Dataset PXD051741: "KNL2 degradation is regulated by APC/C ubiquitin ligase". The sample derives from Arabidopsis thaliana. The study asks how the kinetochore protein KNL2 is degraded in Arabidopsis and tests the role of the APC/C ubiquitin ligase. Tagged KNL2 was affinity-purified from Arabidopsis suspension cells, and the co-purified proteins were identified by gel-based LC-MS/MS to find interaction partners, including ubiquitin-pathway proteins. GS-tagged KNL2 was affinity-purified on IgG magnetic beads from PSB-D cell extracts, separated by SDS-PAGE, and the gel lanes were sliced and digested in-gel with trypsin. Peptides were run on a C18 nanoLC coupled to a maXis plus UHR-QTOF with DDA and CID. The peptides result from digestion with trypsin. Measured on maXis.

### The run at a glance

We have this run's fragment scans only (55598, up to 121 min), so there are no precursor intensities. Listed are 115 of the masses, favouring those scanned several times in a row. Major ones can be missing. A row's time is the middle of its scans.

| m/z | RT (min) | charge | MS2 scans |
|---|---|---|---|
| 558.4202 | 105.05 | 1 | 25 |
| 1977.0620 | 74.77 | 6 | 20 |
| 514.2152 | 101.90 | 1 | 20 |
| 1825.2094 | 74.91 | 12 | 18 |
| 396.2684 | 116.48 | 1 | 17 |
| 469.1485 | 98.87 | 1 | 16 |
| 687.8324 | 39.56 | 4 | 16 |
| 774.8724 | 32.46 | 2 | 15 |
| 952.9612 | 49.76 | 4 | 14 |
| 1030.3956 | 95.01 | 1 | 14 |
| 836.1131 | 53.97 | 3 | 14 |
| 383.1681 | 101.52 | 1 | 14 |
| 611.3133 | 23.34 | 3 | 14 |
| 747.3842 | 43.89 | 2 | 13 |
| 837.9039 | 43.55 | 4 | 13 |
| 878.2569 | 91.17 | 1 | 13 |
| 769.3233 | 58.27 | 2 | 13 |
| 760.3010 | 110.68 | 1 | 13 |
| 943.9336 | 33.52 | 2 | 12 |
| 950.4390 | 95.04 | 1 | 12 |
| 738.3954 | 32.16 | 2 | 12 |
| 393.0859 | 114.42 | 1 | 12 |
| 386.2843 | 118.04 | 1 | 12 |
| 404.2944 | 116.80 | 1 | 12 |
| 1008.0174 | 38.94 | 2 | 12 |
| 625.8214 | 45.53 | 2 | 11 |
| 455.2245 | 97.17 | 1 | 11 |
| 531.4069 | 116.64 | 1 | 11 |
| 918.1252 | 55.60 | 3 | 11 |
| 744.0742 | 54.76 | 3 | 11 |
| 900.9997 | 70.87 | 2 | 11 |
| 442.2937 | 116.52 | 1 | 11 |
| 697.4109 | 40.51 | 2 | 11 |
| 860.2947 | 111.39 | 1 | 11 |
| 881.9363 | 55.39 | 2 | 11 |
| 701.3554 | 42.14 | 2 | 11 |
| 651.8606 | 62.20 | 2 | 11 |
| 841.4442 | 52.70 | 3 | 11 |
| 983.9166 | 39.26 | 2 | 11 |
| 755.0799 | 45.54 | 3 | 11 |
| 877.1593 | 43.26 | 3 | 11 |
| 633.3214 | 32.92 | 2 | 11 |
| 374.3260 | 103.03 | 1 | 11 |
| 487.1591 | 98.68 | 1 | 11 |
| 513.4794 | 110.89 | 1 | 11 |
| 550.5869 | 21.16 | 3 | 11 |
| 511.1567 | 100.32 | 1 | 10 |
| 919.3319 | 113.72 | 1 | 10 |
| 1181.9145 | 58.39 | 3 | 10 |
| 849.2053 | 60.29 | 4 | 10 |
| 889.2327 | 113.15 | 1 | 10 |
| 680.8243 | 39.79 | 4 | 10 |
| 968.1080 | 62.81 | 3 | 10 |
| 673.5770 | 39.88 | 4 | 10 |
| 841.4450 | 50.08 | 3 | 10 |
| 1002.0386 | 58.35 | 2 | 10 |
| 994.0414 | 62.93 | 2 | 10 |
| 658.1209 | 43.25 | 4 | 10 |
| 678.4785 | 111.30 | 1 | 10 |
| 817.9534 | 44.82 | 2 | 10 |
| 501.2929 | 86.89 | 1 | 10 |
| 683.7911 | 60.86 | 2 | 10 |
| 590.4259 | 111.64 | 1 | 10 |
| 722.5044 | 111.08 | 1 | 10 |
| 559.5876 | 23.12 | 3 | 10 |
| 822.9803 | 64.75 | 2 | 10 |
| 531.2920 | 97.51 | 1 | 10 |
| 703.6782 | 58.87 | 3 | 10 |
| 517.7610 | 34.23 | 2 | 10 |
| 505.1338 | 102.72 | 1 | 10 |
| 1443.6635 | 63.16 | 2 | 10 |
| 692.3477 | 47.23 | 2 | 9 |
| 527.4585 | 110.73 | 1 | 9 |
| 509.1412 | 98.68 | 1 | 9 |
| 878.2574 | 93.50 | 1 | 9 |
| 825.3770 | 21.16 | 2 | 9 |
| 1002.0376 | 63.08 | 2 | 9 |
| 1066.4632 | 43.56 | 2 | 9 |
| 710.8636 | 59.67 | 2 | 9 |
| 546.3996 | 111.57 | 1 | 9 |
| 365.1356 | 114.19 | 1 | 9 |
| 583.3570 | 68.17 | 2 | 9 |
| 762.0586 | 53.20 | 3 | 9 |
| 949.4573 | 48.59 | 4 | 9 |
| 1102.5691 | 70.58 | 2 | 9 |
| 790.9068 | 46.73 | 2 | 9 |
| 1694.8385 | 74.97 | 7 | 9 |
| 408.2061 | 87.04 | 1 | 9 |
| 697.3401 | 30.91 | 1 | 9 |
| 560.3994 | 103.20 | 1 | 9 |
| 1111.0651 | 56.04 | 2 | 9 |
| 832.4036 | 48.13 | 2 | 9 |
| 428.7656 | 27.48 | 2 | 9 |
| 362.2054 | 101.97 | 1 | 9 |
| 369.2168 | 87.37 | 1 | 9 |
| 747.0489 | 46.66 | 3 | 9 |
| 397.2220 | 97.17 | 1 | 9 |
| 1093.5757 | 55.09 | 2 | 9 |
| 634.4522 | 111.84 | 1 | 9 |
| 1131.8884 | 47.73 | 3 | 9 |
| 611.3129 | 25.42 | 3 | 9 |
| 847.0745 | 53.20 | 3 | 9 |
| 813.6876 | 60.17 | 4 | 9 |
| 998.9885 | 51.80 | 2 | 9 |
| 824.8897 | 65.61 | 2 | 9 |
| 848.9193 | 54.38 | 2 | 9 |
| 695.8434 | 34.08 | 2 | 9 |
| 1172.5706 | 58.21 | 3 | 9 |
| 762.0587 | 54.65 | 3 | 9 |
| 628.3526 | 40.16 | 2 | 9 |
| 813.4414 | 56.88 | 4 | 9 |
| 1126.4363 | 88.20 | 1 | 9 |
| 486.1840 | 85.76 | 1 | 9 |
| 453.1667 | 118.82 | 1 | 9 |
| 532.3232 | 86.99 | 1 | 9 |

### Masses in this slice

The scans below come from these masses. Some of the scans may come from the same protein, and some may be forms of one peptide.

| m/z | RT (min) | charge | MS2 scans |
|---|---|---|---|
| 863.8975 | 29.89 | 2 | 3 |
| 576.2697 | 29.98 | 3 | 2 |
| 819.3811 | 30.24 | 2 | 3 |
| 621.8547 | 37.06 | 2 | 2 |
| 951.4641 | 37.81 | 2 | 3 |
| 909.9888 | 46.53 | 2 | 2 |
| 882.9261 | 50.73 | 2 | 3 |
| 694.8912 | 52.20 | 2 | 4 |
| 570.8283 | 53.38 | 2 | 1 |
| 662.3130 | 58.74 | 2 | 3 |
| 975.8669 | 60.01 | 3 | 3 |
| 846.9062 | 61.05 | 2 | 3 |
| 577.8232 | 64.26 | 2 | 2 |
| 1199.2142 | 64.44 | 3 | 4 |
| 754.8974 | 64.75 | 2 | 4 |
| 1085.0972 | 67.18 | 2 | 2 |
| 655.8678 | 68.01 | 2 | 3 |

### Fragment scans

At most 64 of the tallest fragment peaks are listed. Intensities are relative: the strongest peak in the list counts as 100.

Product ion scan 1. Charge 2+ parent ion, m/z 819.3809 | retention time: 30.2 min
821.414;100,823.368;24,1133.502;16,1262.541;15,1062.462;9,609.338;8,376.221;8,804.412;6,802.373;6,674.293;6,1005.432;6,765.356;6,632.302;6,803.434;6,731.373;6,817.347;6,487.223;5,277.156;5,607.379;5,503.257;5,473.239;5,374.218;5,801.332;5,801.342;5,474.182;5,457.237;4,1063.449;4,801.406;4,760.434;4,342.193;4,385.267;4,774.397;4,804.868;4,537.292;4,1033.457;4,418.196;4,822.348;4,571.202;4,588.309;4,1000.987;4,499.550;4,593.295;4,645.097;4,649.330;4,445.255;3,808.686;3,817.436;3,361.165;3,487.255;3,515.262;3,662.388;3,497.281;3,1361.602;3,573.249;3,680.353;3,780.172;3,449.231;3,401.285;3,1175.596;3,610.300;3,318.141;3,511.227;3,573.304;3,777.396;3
Fragment assignments:
- b2, 277.156
- y3, 374.218
- b3, 376.221
- b4-H2O, 487.255
- y4, 503.257
- y5, 632.302
- y6, 731.373
- y8, 1005.432
- y9, 1062.462
- y10, 1133.502
- y11, 1262.541
- y12, 1361.602
Rank 1: LYVEAGC(+57.02)NVEEAQR
ID confidence: 0.99
Source protein: CLP protease regulatory subunit CLPX2, mitochondrial (CLPX2, F4K7F6)

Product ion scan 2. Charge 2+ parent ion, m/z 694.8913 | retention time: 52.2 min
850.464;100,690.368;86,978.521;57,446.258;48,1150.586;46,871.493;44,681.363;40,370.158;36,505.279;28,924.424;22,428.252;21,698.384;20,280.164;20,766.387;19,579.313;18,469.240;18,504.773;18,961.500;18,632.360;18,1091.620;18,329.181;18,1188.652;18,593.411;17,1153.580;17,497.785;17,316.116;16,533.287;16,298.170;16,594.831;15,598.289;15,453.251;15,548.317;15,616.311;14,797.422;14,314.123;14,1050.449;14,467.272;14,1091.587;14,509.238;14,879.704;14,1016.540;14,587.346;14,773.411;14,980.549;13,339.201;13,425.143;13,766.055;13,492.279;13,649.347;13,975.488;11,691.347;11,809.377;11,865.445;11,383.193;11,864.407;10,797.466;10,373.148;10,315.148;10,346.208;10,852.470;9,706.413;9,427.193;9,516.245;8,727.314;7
Fragment assignments:
- b3-H2O, 280.164
- internal PLQ, 339.201
- y4-H2O, 428.252
- y4, 446.258
- b6-NH3, 579.313
- y11(2+), 594.831
- y6, 706.413
- y8, 850.464
- y9-NH3, 961.500
- y9, 978.521
- y10, 1091.620
- y11, 1188.652
Rank 1: LSPLQGSFIELGK
ID confidence: 0.99
Source protein: CLP protease regulatory subunit CLPX2, mitochondrial (CLPX2, F4K7F6)

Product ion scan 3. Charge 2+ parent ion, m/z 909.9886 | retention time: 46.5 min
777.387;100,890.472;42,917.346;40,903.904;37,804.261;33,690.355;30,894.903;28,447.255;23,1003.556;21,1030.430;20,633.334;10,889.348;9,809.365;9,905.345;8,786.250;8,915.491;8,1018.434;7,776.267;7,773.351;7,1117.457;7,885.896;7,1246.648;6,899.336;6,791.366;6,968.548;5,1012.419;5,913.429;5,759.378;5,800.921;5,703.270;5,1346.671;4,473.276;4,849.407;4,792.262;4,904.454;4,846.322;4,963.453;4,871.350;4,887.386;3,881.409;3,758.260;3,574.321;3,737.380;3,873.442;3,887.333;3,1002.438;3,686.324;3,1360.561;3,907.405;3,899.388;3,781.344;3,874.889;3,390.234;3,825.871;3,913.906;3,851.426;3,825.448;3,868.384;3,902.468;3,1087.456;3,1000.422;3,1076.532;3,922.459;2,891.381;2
Fragment assignments:
- b4, 473.276
- b5, 574.321
- b6, 737.380
- b7, 851.426
- y9, 968.548
Rank 1: YPLVTYNPGVQINNVK
ID confidence: 0.90
Source protein: UMP kinase (At3g10030, Q94JR1)

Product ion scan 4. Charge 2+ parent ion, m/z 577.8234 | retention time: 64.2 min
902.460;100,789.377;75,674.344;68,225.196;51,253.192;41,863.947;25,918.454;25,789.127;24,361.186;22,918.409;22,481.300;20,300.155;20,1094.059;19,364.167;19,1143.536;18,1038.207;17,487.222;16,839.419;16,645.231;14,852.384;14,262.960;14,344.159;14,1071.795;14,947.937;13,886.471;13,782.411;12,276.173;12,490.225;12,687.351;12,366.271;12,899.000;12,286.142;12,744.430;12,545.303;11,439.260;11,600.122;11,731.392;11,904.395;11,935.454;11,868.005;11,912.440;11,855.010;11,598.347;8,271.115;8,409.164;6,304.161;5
Fragment assignments:
- a2, 225.196
- b2, 253.192
- internal LDA, 300.155
- y2, 304.161
- y3-NH3, 344.159
- y3, 361.186
- b3, 366.271
- b4, 481.300
- y4, 490.225
- y6, 674.344
- y7, 789.377
- y8, 902.460
Rank 1: (+26.02)-LLLDAIEGER
ID confidence: 0.85
Source protein: Glucose-6-phosphate 1-dehydrogenase 3, chloroplastic (G6PD3, Q8L743) (or a close relative)

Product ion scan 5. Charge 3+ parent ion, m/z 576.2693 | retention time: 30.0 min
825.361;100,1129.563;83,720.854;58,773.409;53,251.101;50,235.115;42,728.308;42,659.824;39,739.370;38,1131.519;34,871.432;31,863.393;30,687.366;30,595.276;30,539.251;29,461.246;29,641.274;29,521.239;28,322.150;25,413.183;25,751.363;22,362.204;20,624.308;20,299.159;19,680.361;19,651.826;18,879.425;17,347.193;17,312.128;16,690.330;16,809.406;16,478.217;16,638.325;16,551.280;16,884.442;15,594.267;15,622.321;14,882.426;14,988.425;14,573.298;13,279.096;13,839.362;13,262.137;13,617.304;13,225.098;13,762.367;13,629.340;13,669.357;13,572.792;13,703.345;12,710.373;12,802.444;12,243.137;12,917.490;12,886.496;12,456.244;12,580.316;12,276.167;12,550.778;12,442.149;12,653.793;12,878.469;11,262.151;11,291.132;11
Fragment assignments:
- b2, 225.098
- y2, 262.137
- b3, 312.128
- y7(2+), 413.183
- y4, 478.217
- b6-H2O, 521.239
- b6, 539.251
- b7, 638.325
- y5, 641.274
- y6, 728.308
- b8, 739.370
- y7, 825.361
- y8, 988.425
Rank 1: SHSIGGVTYPSYTDDK
ID confidence: 0.99
Source protein: Glucose-6-phosphate 1-dehydrogenase 3, chloroplastic (G6PD3, Q8L743)

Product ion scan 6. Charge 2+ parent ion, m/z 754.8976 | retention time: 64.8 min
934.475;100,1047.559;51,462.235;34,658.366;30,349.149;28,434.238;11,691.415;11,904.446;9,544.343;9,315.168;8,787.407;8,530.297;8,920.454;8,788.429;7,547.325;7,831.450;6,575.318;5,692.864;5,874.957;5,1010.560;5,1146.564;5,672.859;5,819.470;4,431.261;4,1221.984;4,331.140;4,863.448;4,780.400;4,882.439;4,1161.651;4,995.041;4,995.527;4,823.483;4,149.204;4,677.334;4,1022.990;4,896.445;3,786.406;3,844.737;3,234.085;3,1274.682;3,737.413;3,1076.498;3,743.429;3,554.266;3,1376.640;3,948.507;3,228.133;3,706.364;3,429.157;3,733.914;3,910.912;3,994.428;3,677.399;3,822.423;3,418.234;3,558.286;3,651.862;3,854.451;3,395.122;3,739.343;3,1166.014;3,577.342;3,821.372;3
Fragment assignments:
- internal NL, 228.133
- b3-H2O, 331.140
- b3, 349.149
- a4, 434.238
- b4, 462.235
- a5, 547.325
- b5-NH3, 558.286
- b5, 575.318
- y5, 658.366
- y6, 787.407
- y7, 934.475
- y8, 1047.559
- y10, 1274.682
Rank 1: FSNLIFEPLWSR
ID confidence: 0.99
Source protein: Glucose-6-phosphate 1-dehydrogenase 3, chloroplastic (G6PD3, Q8L743) (or a close relative)

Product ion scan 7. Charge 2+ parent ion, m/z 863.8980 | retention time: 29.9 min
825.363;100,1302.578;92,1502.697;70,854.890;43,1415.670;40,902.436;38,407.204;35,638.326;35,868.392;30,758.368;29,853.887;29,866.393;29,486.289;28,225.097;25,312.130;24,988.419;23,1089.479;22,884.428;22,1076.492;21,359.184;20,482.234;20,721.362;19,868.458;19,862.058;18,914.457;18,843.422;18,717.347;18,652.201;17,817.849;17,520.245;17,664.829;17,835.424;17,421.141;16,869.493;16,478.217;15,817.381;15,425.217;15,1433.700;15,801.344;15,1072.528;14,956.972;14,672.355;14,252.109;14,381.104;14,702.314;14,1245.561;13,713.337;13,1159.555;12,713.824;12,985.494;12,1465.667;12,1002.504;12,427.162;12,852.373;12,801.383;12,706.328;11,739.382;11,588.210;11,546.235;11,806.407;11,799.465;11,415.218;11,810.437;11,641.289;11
Same neutral mass as scan 5, in a different charge state and at about the same time. The peaks in common include that scan's b2, b3, b7, b8, y4, y5, y7 and y8.
Fragment assignments:
- b2, 225.097
- b3, 312.130
- b4-H2O, 407.204
- b4, 425.217
- y4, 478.217
- b5, 482.234
- b7, 638.326
- y5, 641.289
- b8-H2O, 721.362
- b8, 739.382
- y7, 825.363
- precursor-H2O(2+), 854.890
- b9-H2O, 884.428
- b9, 902.436
- y8, 988.419
- y9, 1089.479
- y11, 1245.561
- y12, 1302.578
- y13, 1415.670
- b14, 1465.667
- y14, 1502.697
Rank 1: SHSIGGVTYPSYTDDK
ID confidence: 0.99
Source protein: Glucose-6-phosphate 1-dehydrogenase 3, chloroplastic (G6PD3, Q8L743)

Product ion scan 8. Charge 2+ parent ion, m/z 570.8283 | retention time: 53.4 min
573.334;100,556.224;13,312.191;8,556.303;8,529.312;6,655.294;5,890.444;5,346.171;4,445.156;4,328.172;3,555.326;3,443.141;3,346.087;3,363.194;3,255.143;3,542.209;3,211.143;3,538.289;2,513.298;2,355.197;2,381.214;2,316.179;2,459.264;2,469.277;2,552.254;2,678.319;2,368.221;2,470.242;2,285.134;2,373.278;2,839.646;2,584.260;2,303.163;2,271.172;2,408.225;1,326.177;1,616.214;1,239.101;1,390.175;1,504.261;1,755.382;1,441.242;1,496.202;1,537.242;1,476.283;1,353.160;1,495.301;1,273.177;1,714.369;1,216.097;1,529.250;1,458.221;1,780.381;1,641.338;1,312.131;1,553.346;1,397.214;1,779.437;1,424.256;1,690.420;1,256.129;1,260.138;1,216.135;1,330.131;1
Fragment assignments:
- b2, 211.143
- b3, 326.177
- y3, 373.278
- b5, 556.224
- b6, 655.294
Rank 1: (+26.02)-IADDDVILIK
ID confidence: 0.40
Source protein: T-complex protein 1 subunit alpha (CCT1, P28769), if the peptide is right

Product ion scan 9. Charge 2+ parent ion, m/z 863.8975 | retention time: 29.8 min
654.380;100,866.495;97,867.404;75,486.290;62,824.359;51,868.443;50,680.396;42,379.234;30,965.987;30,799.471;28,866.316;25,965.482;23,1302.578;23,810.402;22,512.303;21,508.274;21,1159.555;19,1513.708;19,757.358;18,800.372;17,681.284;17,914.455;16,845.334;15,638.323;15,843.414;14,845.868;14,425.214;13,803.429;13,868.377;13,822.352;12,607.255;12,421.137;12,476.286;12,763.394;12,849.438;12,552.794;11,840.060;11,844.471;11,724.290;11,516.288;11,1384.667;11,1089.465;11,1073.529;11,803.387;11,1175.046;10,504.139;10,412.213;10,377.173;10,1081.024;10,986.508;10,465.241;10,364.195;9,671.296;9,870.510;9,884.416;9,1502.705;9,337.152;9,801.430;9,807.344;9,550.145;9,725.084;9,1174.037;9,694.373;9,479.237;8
Same precursor as scan 7 and at about the same time. Recurring here: that scan's b4, b7, y9, y12 and y14.
Fragment assignments:
- y3, 377.173
- b4, 425.214
- b7, 638.323
- y7-H2O, 807.344
- b9-H2O, 884.416
- y9, 1089.465
- y12, 1302.578
- y14, 1502.705
Rank 1: SHSIGGVTYPSYTDDK
ID confidence: 0.90
Source protein: Glucose-6-phosphate 1-dehydrogenase 3, chloroplastic (G6PD3, Q8L743)

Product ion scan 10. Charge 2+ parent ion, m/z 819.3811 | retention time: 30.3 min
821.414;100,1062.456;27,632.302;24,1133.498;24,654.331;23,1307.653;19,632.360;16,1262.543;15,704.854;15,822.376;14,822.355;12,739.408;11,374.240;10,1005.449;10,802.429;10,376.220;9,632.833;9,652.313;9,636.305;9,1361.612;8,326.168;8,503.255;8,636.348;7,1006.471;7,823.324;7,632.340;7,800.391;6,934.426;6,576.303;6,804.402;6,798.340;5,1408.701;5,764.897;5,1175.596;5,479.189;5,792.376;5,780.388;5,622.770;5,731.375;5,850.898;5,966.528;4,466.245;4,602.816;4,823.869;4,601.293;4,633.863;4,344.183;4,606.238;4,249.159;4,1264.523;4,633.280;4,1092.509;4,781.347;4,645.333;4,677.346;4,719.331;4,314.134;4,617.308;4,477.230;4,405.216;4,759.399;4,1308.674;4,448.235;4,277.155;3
Same precursor as scan 1 and at about the same time. Recurring here: scan 1's y4, y5, y6, y8, y9, y10, y11 and y12.
Fragment assignments:
- a2, 249.159
- b2, 277.155
- b3, 376.220
- y4, 503.255
- b5, 576.303
- y11-H2O(2+), 622.770
- y5, 632.302
- y6, 731.375
- y8, 1005.449
- b9, 1006.471
- y9, 1062.456
- y10, 1133.498
- y11, 1262.543
- y12, 1361.612
Rank 1: LYVEAGC(+57.02)NVEEAQR
ID confidence: 0.99
Source protein: CLP protease regulatory subunit CLPX2, mitochondrial (CLPX2, F4K7F6)

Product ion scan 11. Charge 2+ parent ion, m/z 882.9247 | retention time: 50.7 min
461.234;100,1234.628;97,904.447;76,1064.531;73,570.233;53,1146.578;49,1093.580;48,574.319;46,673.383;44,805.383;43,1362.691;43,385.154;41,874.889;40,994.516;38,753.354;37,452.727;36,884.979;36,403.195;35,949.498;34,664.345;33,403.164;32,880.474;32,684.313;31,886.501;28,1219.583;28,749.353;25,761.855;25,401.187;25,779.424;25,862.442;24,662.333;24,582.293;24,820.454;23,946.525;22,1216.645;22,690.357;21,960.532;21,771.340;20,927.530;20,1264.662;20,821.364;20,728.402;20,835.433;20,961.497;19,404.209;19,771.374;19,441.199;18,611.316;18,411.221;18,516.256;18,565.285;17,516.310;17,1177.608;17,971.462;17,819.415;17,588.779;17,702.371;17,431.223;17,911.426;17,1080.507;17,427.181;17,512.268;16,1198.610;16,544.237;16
Fragment assignments:
- b3-H2O, 385.154
- b3, 403.164
- y3, 404.209
- y4, 461.234
- b5-H2O, 570.233
- y5, 574.319
- y6, 673.383
- y13-NH3(2+), 753.354
- y13(2+), 761.855
- y7, 820.454
- y8, 949.498
- y9, 1064.531
- y10, 1177.608
- y11, 1234.628
- y12, 1362.691
Rank 1: EIC(+57.02)QGLDEFVIGQEK
ID confidence: 0.99
Source protein: CLP protease regulatory subunit CLPX2, mitochondrial (CLPX2, F4K7F6)

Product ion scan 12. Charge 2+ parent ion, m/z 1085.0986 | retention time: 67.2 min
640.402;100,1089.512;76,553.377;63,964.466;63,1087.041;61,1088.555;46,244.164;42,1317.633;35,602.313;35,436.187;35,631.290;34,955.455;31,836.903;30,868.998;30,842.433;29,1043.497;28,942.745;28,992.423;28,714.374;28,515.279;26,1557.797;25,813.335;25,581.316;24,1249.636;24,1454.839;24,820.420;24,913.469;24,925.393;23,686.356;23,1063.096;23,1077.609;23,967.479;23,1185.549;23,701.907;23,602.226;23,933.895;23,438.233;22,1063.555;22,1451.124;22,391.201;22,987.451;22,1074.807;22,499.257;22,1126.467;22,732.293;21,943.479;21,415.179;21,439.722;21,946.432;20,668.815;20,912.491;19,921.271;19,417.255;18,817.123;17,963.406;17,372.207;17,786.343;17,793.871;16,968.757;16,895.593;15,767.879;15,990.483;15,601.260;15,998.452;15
Fragment assignments:
- y2, 244.164
- y6, 640.402
- b7, 714.374
- b8, 842.433
- b9, 913.469
- b12, 1317.633
Rank 1: SGSLQQIQAEFQVISPLVPK
ID confidence: 0.90
Source protein: Homeobox-leucine zipper protein HDG6 (HDG6, Q9FVI6)

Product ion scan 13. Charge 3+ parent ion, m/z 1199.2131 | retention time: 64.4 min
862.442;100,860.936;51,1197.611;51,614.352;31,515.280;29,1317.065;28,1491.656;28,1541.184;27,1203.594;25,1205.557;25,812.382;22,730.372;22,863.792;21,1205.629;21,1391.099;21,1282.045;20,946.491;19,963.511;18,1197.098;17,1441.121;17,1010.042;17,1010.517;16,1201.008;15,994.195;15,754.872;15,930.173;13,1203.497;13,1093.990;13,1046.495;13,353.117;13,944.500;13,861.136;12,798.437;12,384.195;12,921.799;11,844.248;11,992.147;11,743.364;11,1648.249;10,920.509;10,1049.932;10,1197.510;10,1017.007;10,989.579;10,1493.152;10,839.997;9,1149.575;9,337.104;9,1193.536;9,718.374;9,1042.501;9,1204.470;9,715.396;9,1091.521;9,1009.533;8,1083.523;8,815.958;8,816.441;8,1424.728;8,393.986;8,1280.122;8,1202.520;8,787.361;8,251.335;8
Fragment assignments:
- b6, 515.280
- b7, 614.352
- b8, 715.396
- y14(2+), 754.872
- b9-H2O, 798.437
- y15(2+), 812.382
- b9, 816.441
- b10, 963.511
- y20(2+), 1093.990
- b12, 1149.575
- precursor-NH3(3+), 1193.536
- y11, 1203.594
- y24(2+), 1317.065
- y26(2+), 1441.121
- y27(2+), 1491.656
- y28(2+), 1541.184
- y30(2+), 1648.249
Rank 1: ATGATLVTTFADMEGEETFDPAHLGSADEVVEER
ID confidence: 0.90
Source protein: T-complex protein 1 subunit alpha (CCT1, P28769)

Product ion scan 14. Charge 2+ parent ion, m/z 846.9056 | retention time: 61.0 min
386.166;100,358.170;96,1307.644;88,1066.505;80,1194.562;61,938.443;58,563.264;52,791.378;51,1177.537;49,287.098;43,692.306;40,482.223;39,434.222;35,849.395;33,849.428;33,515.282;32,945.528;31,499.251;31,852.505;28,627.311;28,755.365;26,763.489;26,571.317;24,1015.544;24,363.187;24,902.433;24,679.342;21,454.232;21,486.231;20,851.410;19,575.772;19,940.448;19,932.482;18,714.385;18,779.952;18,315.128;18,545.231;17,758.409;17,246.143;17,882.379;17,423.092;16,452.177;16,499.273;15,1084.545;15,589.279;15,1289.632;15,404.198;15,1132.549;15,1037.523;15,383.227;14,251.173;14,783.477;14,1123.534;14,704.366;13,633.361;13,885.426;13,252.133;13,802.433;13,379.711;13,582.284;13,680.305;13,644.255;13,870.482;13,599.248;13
Fragment assignments:
- b3, 287.098
- a4, 358.170
- y3, 363.187
- b4, 386.166
- y4, 434.222
- b5-NH3, 482.223
- b5, 499.251
- y5, 563.264
- b6, 627.311
- y6, 692.306
- b7, 755.365
- y7, 791.378
- b8, 902.433
- y8, 938.443
- y9, 1066.505
- y10-NH3, 1177.537
- y10, 1194.562
- y11-H2O, 1289.632
- y11, 1307.644
Rank 1: GDNVLQQFVEEAESK
ID confidence: 0.99
Source protein: CLP protease regulatory subunit CLPX2, mitochondrial (CLPX2, F4K7F6)

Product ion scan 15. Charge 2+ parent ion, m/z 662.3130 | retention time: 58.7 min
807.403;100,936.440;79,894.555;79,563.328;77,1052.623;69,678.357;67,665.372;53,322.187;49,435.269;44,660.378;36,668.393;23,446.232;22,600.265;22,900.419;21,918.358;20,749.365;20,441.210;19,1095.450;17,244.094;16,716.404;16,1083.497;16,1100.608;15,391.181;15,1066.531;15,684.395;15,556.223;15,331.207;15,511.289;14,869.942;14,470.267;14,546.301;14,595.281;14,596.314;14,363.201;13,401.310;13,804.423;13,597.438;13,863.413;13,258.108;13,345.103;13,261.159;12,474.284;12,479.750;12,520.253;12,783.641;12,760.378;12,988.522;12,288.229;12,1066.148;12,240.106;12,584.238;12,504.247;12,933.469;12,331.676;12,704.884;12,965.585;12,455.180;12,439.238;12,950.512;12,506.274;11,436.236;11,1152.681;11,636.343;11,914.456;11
Fragment assignments:
- y2, 322.187
- y3, 435.269
- internal DQIF, 504.247
- y4-NH3, 546.301
- y4, 563.328
- y5, 678.357
- y6, 807.403
- y7, 936.440
Rank 1: (-17.03)-QYLEEDQIFR
ID confidence: 0.99
Source protein: Glucose-6-phosphate 1-dehydrogenase 3, chloroplastic (G6PD3, Q8L743) (or a close relative)

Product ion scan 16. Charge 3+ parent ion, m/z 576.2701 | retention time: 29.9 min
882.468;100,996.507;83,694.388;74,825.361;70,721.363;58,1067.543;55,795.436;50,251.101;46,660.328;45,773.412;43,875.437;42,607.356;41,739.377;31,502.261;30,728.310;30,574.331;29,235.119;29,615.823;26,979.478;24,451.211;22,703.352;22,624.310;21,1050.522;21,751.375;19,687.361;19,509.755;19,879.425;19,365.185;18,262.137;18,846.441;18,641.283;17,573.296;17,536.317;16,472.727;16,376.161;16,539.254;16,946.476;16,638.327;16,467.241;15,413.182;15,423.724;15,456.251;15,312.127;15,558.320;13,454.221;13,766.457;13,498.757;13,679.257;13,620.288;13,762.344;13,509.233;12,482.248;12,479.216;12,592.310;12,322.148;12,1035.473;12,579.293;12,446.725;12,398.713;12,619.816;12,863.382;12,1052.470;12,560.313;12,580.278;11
Same precursor as scan 5 and at about the same time. Recurring here: that scan's b6, b7, b8, y2, y5, y6, y7 and y7(2+).
Fragment assignments:
- y2, 262.137
- b3, 312.127
- y7(2+), 413.182
- b6, 539.254
- b7, 638.327
- y5, 641.283
- b8-H2O, 721.363
- y6, 728.310
- b8, 739.377
- y7, 825.361
Rank 1: SHSIGGVTYPSYTDDK
ID confidence: 0.99
Source protein: Glucose-6-phosphate 1-dehydrogenase 3, chloroplastic (G6PD3, Q8L743)

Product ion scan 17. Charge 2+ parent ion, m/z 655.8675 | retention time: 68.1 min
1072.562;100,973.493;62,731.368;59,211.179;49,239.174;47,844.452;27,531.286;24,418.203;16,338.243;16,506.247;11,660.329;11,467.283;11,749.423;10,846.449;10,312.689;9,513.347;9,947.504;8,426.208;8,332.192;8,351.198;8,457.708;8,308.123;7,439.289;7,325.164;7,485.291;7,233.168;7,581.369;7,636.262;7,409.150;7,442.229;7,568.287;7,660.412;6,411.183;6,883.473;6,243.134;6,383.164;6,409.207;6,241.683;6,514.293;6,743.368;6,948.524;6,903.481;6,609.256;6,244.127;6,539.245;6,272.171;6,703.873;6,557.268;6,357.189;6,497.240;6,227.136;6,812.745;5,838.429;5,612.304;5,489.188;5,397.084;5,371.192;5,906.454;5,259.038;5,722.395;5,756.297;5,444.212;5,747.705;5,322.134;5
Fragment assignments:
- a2, 211.179
- b2, 239.174
- internal EL, 243.134
- b3, 338.243
- internal ELQ, 371.192
- y3, 418.203
- a4, 439.289
- internal AELQ, 442.229
- b4, 467.283
- y4, 531.286
- y5, 660.329
- y6, 731.368
- y7, 844.452
- y8, 973.493
- y9, 1072.562
Rank 1: (+26.02)-VLVELAELQDR
ID confidence: 0.75
Source protein: T-complex protein 1 subunit alpha (CCT1, P28769), if the peptide is right

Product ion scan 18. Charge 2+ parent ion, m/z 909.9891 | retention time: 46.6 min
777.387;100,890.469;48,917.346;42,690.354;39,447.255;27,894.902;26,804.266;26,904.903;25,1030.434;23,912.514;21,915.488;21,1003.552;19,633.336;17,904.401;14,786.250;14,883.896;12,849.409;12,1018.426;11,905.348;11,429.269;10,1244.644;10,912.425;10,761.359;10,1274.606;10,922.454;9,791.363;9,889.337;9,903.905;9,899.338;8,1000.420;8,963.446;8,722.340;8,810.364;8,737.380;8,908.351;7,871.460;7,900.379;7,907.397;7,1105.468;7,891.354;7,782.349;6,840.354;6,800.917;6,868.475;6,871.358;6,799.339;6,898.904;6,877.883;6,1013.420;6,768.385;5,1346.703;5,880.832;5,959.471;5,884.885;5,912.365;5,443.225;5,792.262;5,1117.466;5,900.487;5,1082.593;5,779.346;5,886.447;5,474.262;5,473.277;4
Fragment assignments:
- b4, 473.277
- y4, 474.262
- b6, 737.380
- y10, 1082.593
- y12, 1346.703
Rank 1: YPLVTYNPGVQINNVK
ID confidence: 0.60
Source protein: UMP kinase (At3g10030, Q94JR1), if the peptide is right

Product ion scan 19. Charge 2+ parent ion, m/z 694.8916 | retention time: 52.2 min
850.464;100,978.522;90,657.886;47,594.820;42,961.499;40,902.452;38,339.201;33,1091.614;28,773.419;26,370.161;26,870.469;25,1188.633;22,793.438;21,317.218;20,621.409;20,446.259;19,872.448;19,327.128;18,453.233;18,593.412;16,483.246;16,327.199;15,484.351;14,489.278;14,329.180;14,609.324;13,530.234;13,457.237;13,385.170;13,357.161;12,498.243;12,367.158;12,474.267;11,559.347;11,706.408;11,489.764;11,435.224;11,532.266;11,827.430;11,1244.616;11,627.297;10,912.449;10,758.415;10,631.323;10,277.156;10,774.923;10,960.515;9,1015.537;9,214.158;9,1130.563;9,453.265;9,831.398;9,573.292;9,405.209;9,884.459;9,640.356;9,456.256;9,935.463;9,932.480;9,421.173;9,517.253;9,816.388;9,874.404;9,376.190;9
Same precursor as scan 2 and at about the same time. Shared peaks include scan 2's y4, y6, y8, y9 and y10.
Fragment assignments:
- y3, 317.218
- internal PLQ, 339.201
- internal GSFI, 405.209
- y4, 446.259
- y9(2+), 489.764
- y5, 559.347
- y6, 706.408
- y7, 793.438
- y8, 850.464
- y9-H2O, 960.515
- y9-NH3, 961.499
- y9, 978.522
- y10, 1091.614
Rank 1: LSPLQGSFIELGK
ID confidence: 0.99
Source protein: CLP protease regulatory subunit CLPX2, mitochondrial (CLPX2, F4K7F6)

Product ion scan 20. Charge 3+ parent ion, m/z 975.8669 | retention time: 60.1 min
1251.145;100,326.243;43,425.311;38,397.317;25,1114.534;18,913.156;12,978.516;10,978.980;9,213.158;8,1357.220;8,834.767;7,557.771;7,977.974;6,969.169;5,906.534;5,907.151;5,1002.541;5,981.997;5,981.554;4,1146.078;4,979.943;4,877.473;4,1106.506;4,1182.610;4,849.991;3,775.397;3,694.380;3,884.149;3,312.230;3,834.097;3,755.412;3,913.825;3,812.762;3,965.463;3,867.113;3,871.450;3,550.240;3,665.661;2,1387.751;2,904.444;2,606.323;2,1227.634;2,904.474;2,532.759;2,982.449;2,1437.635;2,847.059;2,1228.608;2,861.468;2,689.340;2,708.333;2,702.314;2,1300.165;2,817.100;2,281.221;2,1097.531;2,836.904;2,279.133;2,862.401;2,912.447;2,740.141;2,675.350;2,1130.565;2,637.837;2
Fragment assignments:
- b2, 213.158
- y5-NH3(2+), 279.133
- b3, 326.243
- a4, 397.317
- b4, 425.311
- y10(2+), 557.771
- b16(2+), 849.991
- b17(2+), 906.534
- y8-H2O, 912.447
- y10, 1114.534
- y21(2+), 1146.078
- y23(2+), 1251.145
- y25(2+), 1357.220
Rank 1: VLLVPIGTVIHLQEGEIPSQVENESPK
ID confidence: 0.60
Source protein: Probable GTP-binding protein OBGM, mitochondrial (ATOBGM, F4HSD4), if the peptide is right

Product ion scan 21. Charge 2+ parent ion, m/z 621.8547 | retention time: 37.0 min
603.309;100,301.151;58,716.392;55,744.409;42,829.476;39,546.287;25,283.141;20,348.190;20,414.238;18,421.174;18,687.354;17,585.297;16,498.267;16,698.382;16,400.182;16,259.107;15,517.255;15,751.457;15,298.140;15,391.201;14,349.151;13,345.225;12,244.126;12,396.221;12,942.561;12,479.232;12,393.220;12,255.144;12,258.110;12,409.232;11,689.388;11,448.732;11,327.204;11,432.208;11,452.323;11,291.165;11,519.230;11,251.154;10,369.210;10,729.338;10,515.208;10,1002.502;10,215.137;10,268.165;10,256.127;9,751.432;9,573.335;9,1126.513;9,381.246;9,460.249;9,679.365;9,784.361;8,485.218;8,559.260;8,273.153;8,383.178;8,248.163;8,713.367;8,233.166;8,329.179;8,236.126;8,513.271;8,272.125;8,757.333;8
Fragment assignments:
- internal GPT, 256.127
- internal LGP, 268.165
- a3, 273.153
- b3-H2O, 283.141
- y3, 291.165
- b3, 301.151
- internal NVL, 327.204
- y4, 348.190
- internal LGPT, 369.210
- internal LLGP, 381.246
- b4-H2O, 396.221
- internal PTGSG, 400.182
- b4, 414.238
- y5-NH3, 432.208
- y6, 546.287
- y7-H2O, 585.297
- y7, 603.309
- y8-H2O, 698.382
- y8, 716.392
- y9, 829.476
- y10, 942.561
Rank 1: SNVLLLGPTGSGK
ID confidence: 0.99
Source protein: CLP protease regulatory subunit CLPX2, mitochondrial (CLPX2, F4K7F6)

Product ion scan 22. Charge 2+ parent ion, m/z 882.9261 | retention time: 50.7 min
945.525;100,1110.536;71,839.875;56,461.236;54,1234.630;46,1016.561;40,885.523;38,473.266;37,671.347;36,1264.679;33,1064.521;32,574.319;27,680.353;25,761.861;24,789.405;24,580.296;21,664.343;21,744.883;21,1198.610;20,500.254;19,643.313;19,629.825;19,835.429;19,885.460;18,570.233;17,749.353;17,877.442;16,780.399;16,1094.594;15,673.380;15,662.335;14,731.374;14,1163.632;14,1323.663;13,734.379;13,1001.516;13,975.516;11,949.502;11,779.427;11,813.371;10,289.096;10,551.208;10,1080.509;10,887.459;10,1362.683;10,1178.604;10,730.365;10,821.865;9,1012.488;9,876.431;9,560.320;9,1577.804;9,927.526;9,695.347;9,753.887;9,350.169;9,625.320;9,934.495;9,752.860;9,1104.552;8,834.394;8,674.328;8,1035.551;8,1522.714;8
Same precursor as scan 11 and at about the same time. Recurring here: scan 11's y4, y5, y6, y8, y9, y11, y12 and y13(2+).
Fragment assignments:
- y4, 461.236
- b5-H2O, 570.233
- y5, 574.319
- y10-H2O(2+), 580.296
- y6, 673.380
- y13-H2O(2+), 752.860
- y13(2+), 761.861
- y8, 949.502
- y9, 1064.521
- y11, 1234.630
- y12, 1362.683
- y13, 1522.714
Rank 1: EIC(+57.02)QGLDEFVIGQEK
ID confidence: 0.99
Source protein: CLP protease regulatory subunit CLPX2, mitochondrial (CLPX2, F4K7F6)

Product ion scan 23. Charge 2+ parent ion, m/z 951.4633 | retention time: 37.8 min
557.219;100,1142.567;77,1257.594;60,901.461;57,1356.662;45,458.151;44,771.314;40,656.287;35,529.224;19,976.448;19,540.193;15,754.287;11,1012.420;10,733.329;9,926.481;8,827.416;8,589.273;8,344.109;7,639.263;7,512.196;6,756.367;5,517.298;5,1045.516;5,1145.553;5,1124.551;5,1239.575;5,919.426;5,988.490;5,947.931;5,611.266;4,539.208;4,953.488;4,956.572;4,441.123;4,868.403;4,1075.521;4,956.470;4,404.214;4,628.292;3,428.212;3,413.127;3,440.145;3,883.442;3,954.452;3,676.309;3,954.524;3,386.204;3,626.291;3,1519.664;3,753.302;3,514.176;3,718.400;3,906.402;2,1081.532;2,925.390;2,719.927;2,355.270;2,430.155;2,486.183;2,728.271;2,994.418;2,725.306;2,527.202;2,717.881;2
Fragment assignments:
- y6, 589.273
- y7, 676.309
- y8, 733.329
- b7, 756.367
- b8, 827.416
- y10, 919.426
- b9, 926.481
- y11, 976.448
- y12, 1075.521
- y14-H2O, 1257.594
- y16, 1519.664
Rank 1: AVLVDEEAVGSVGSPGC(+57.02)GAK
ID confidence: 0.90
Source protein: CLP protease regulatory subunit CLPX2, mitochondrial (CLPX2, F4K7F6)

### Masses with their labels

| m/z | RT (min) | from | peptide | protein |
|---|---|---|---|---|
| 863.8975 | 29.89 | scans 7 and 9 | SHSIGGVTYPSYTDDK | G6PD3 |
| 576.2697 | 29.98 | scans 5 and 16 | SHSIGGVTYPSYTDDK | G6PD3 |
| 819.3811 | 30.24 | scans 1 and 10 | LYVEAGC(+57.02)NVEEAQR | CLPX2 |
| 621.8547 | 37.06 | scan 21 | SNVLLLGPTGSGK | CLPX2 |
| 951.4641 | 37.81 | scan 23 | AVLVDEEAVGSVGSPGC(+57.02)GAK | CLPX2 |
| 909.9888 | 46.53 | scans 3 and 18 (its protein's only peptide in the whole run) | YPLVTYNPGVQINNVK | UMP kinase (Q94JR1) (rests on one peptide) |
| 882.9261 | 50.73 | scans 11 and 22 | EIC(+57.02)QGLDEFVIGQEK | CLPX2 |
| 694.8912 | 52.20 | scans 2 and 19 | LSPLQGSFIELGK | CLPX2 |
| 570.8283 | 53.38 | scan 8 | (+26.02)-IADDDVILIK (only a guess) | CCT1, if the peptide is right |
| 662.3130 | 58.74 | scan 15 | (-17.03)-QYLEEDQIFR | G6PD3 (or a close relative) |
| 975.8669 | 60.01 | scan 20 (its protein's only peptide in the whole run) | VLLVPIGTVIHLQEGEIPSQVENESPK (uncertain) | ATOBGM, if the peptide is right (rests on one peptide) |
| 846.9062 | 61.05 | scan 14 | GDNVLQQFVEEAESK | CLPX2 |
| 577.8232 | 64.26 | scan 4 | (+26.02)-LLLDAIEGER | G6PD3 (or a close relative) |
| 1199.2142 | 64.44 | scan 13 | ATGATLVTTFADMEGEETFDPAHLGSADEVVEER | CCT1 |
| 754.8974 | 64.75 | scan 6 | FSNLIFEPLWSR | G6PD3 (or a close relative) |
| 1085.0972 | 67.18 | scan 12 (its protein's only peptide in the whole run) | SGSLQQIQAEFQVISPLVPK | HDG6 (rests on one peptide) |
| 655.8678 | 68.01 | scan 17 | (+26.02)-VLVELAELQDR (uncertain) | CCT1, if the peptide is right |

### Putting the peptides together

- Scans 1, 2, 10, 11, 14, 19, 21, 22 and 23: 6 peptides of CLP protease regulatory subunit CLPX2, mitochondrial (CLPX2, F4K7F6). These scans cover residues 129-141, 202-216, 263-275, 315-328, 557-576 and 580-594 of its 608 residues.
- Scans 4, 5, 6, 7, 9, 15 and 16: 4 peptides of Glucose-6-phosphate 1-dehydrogenase 3, chloroplastic (G6PD3, Q8L743). These scans cover residues 274-283, 301-312, 395-410 and 529-538 of its 599 residues. 3 of the peptides could also come from a close relative.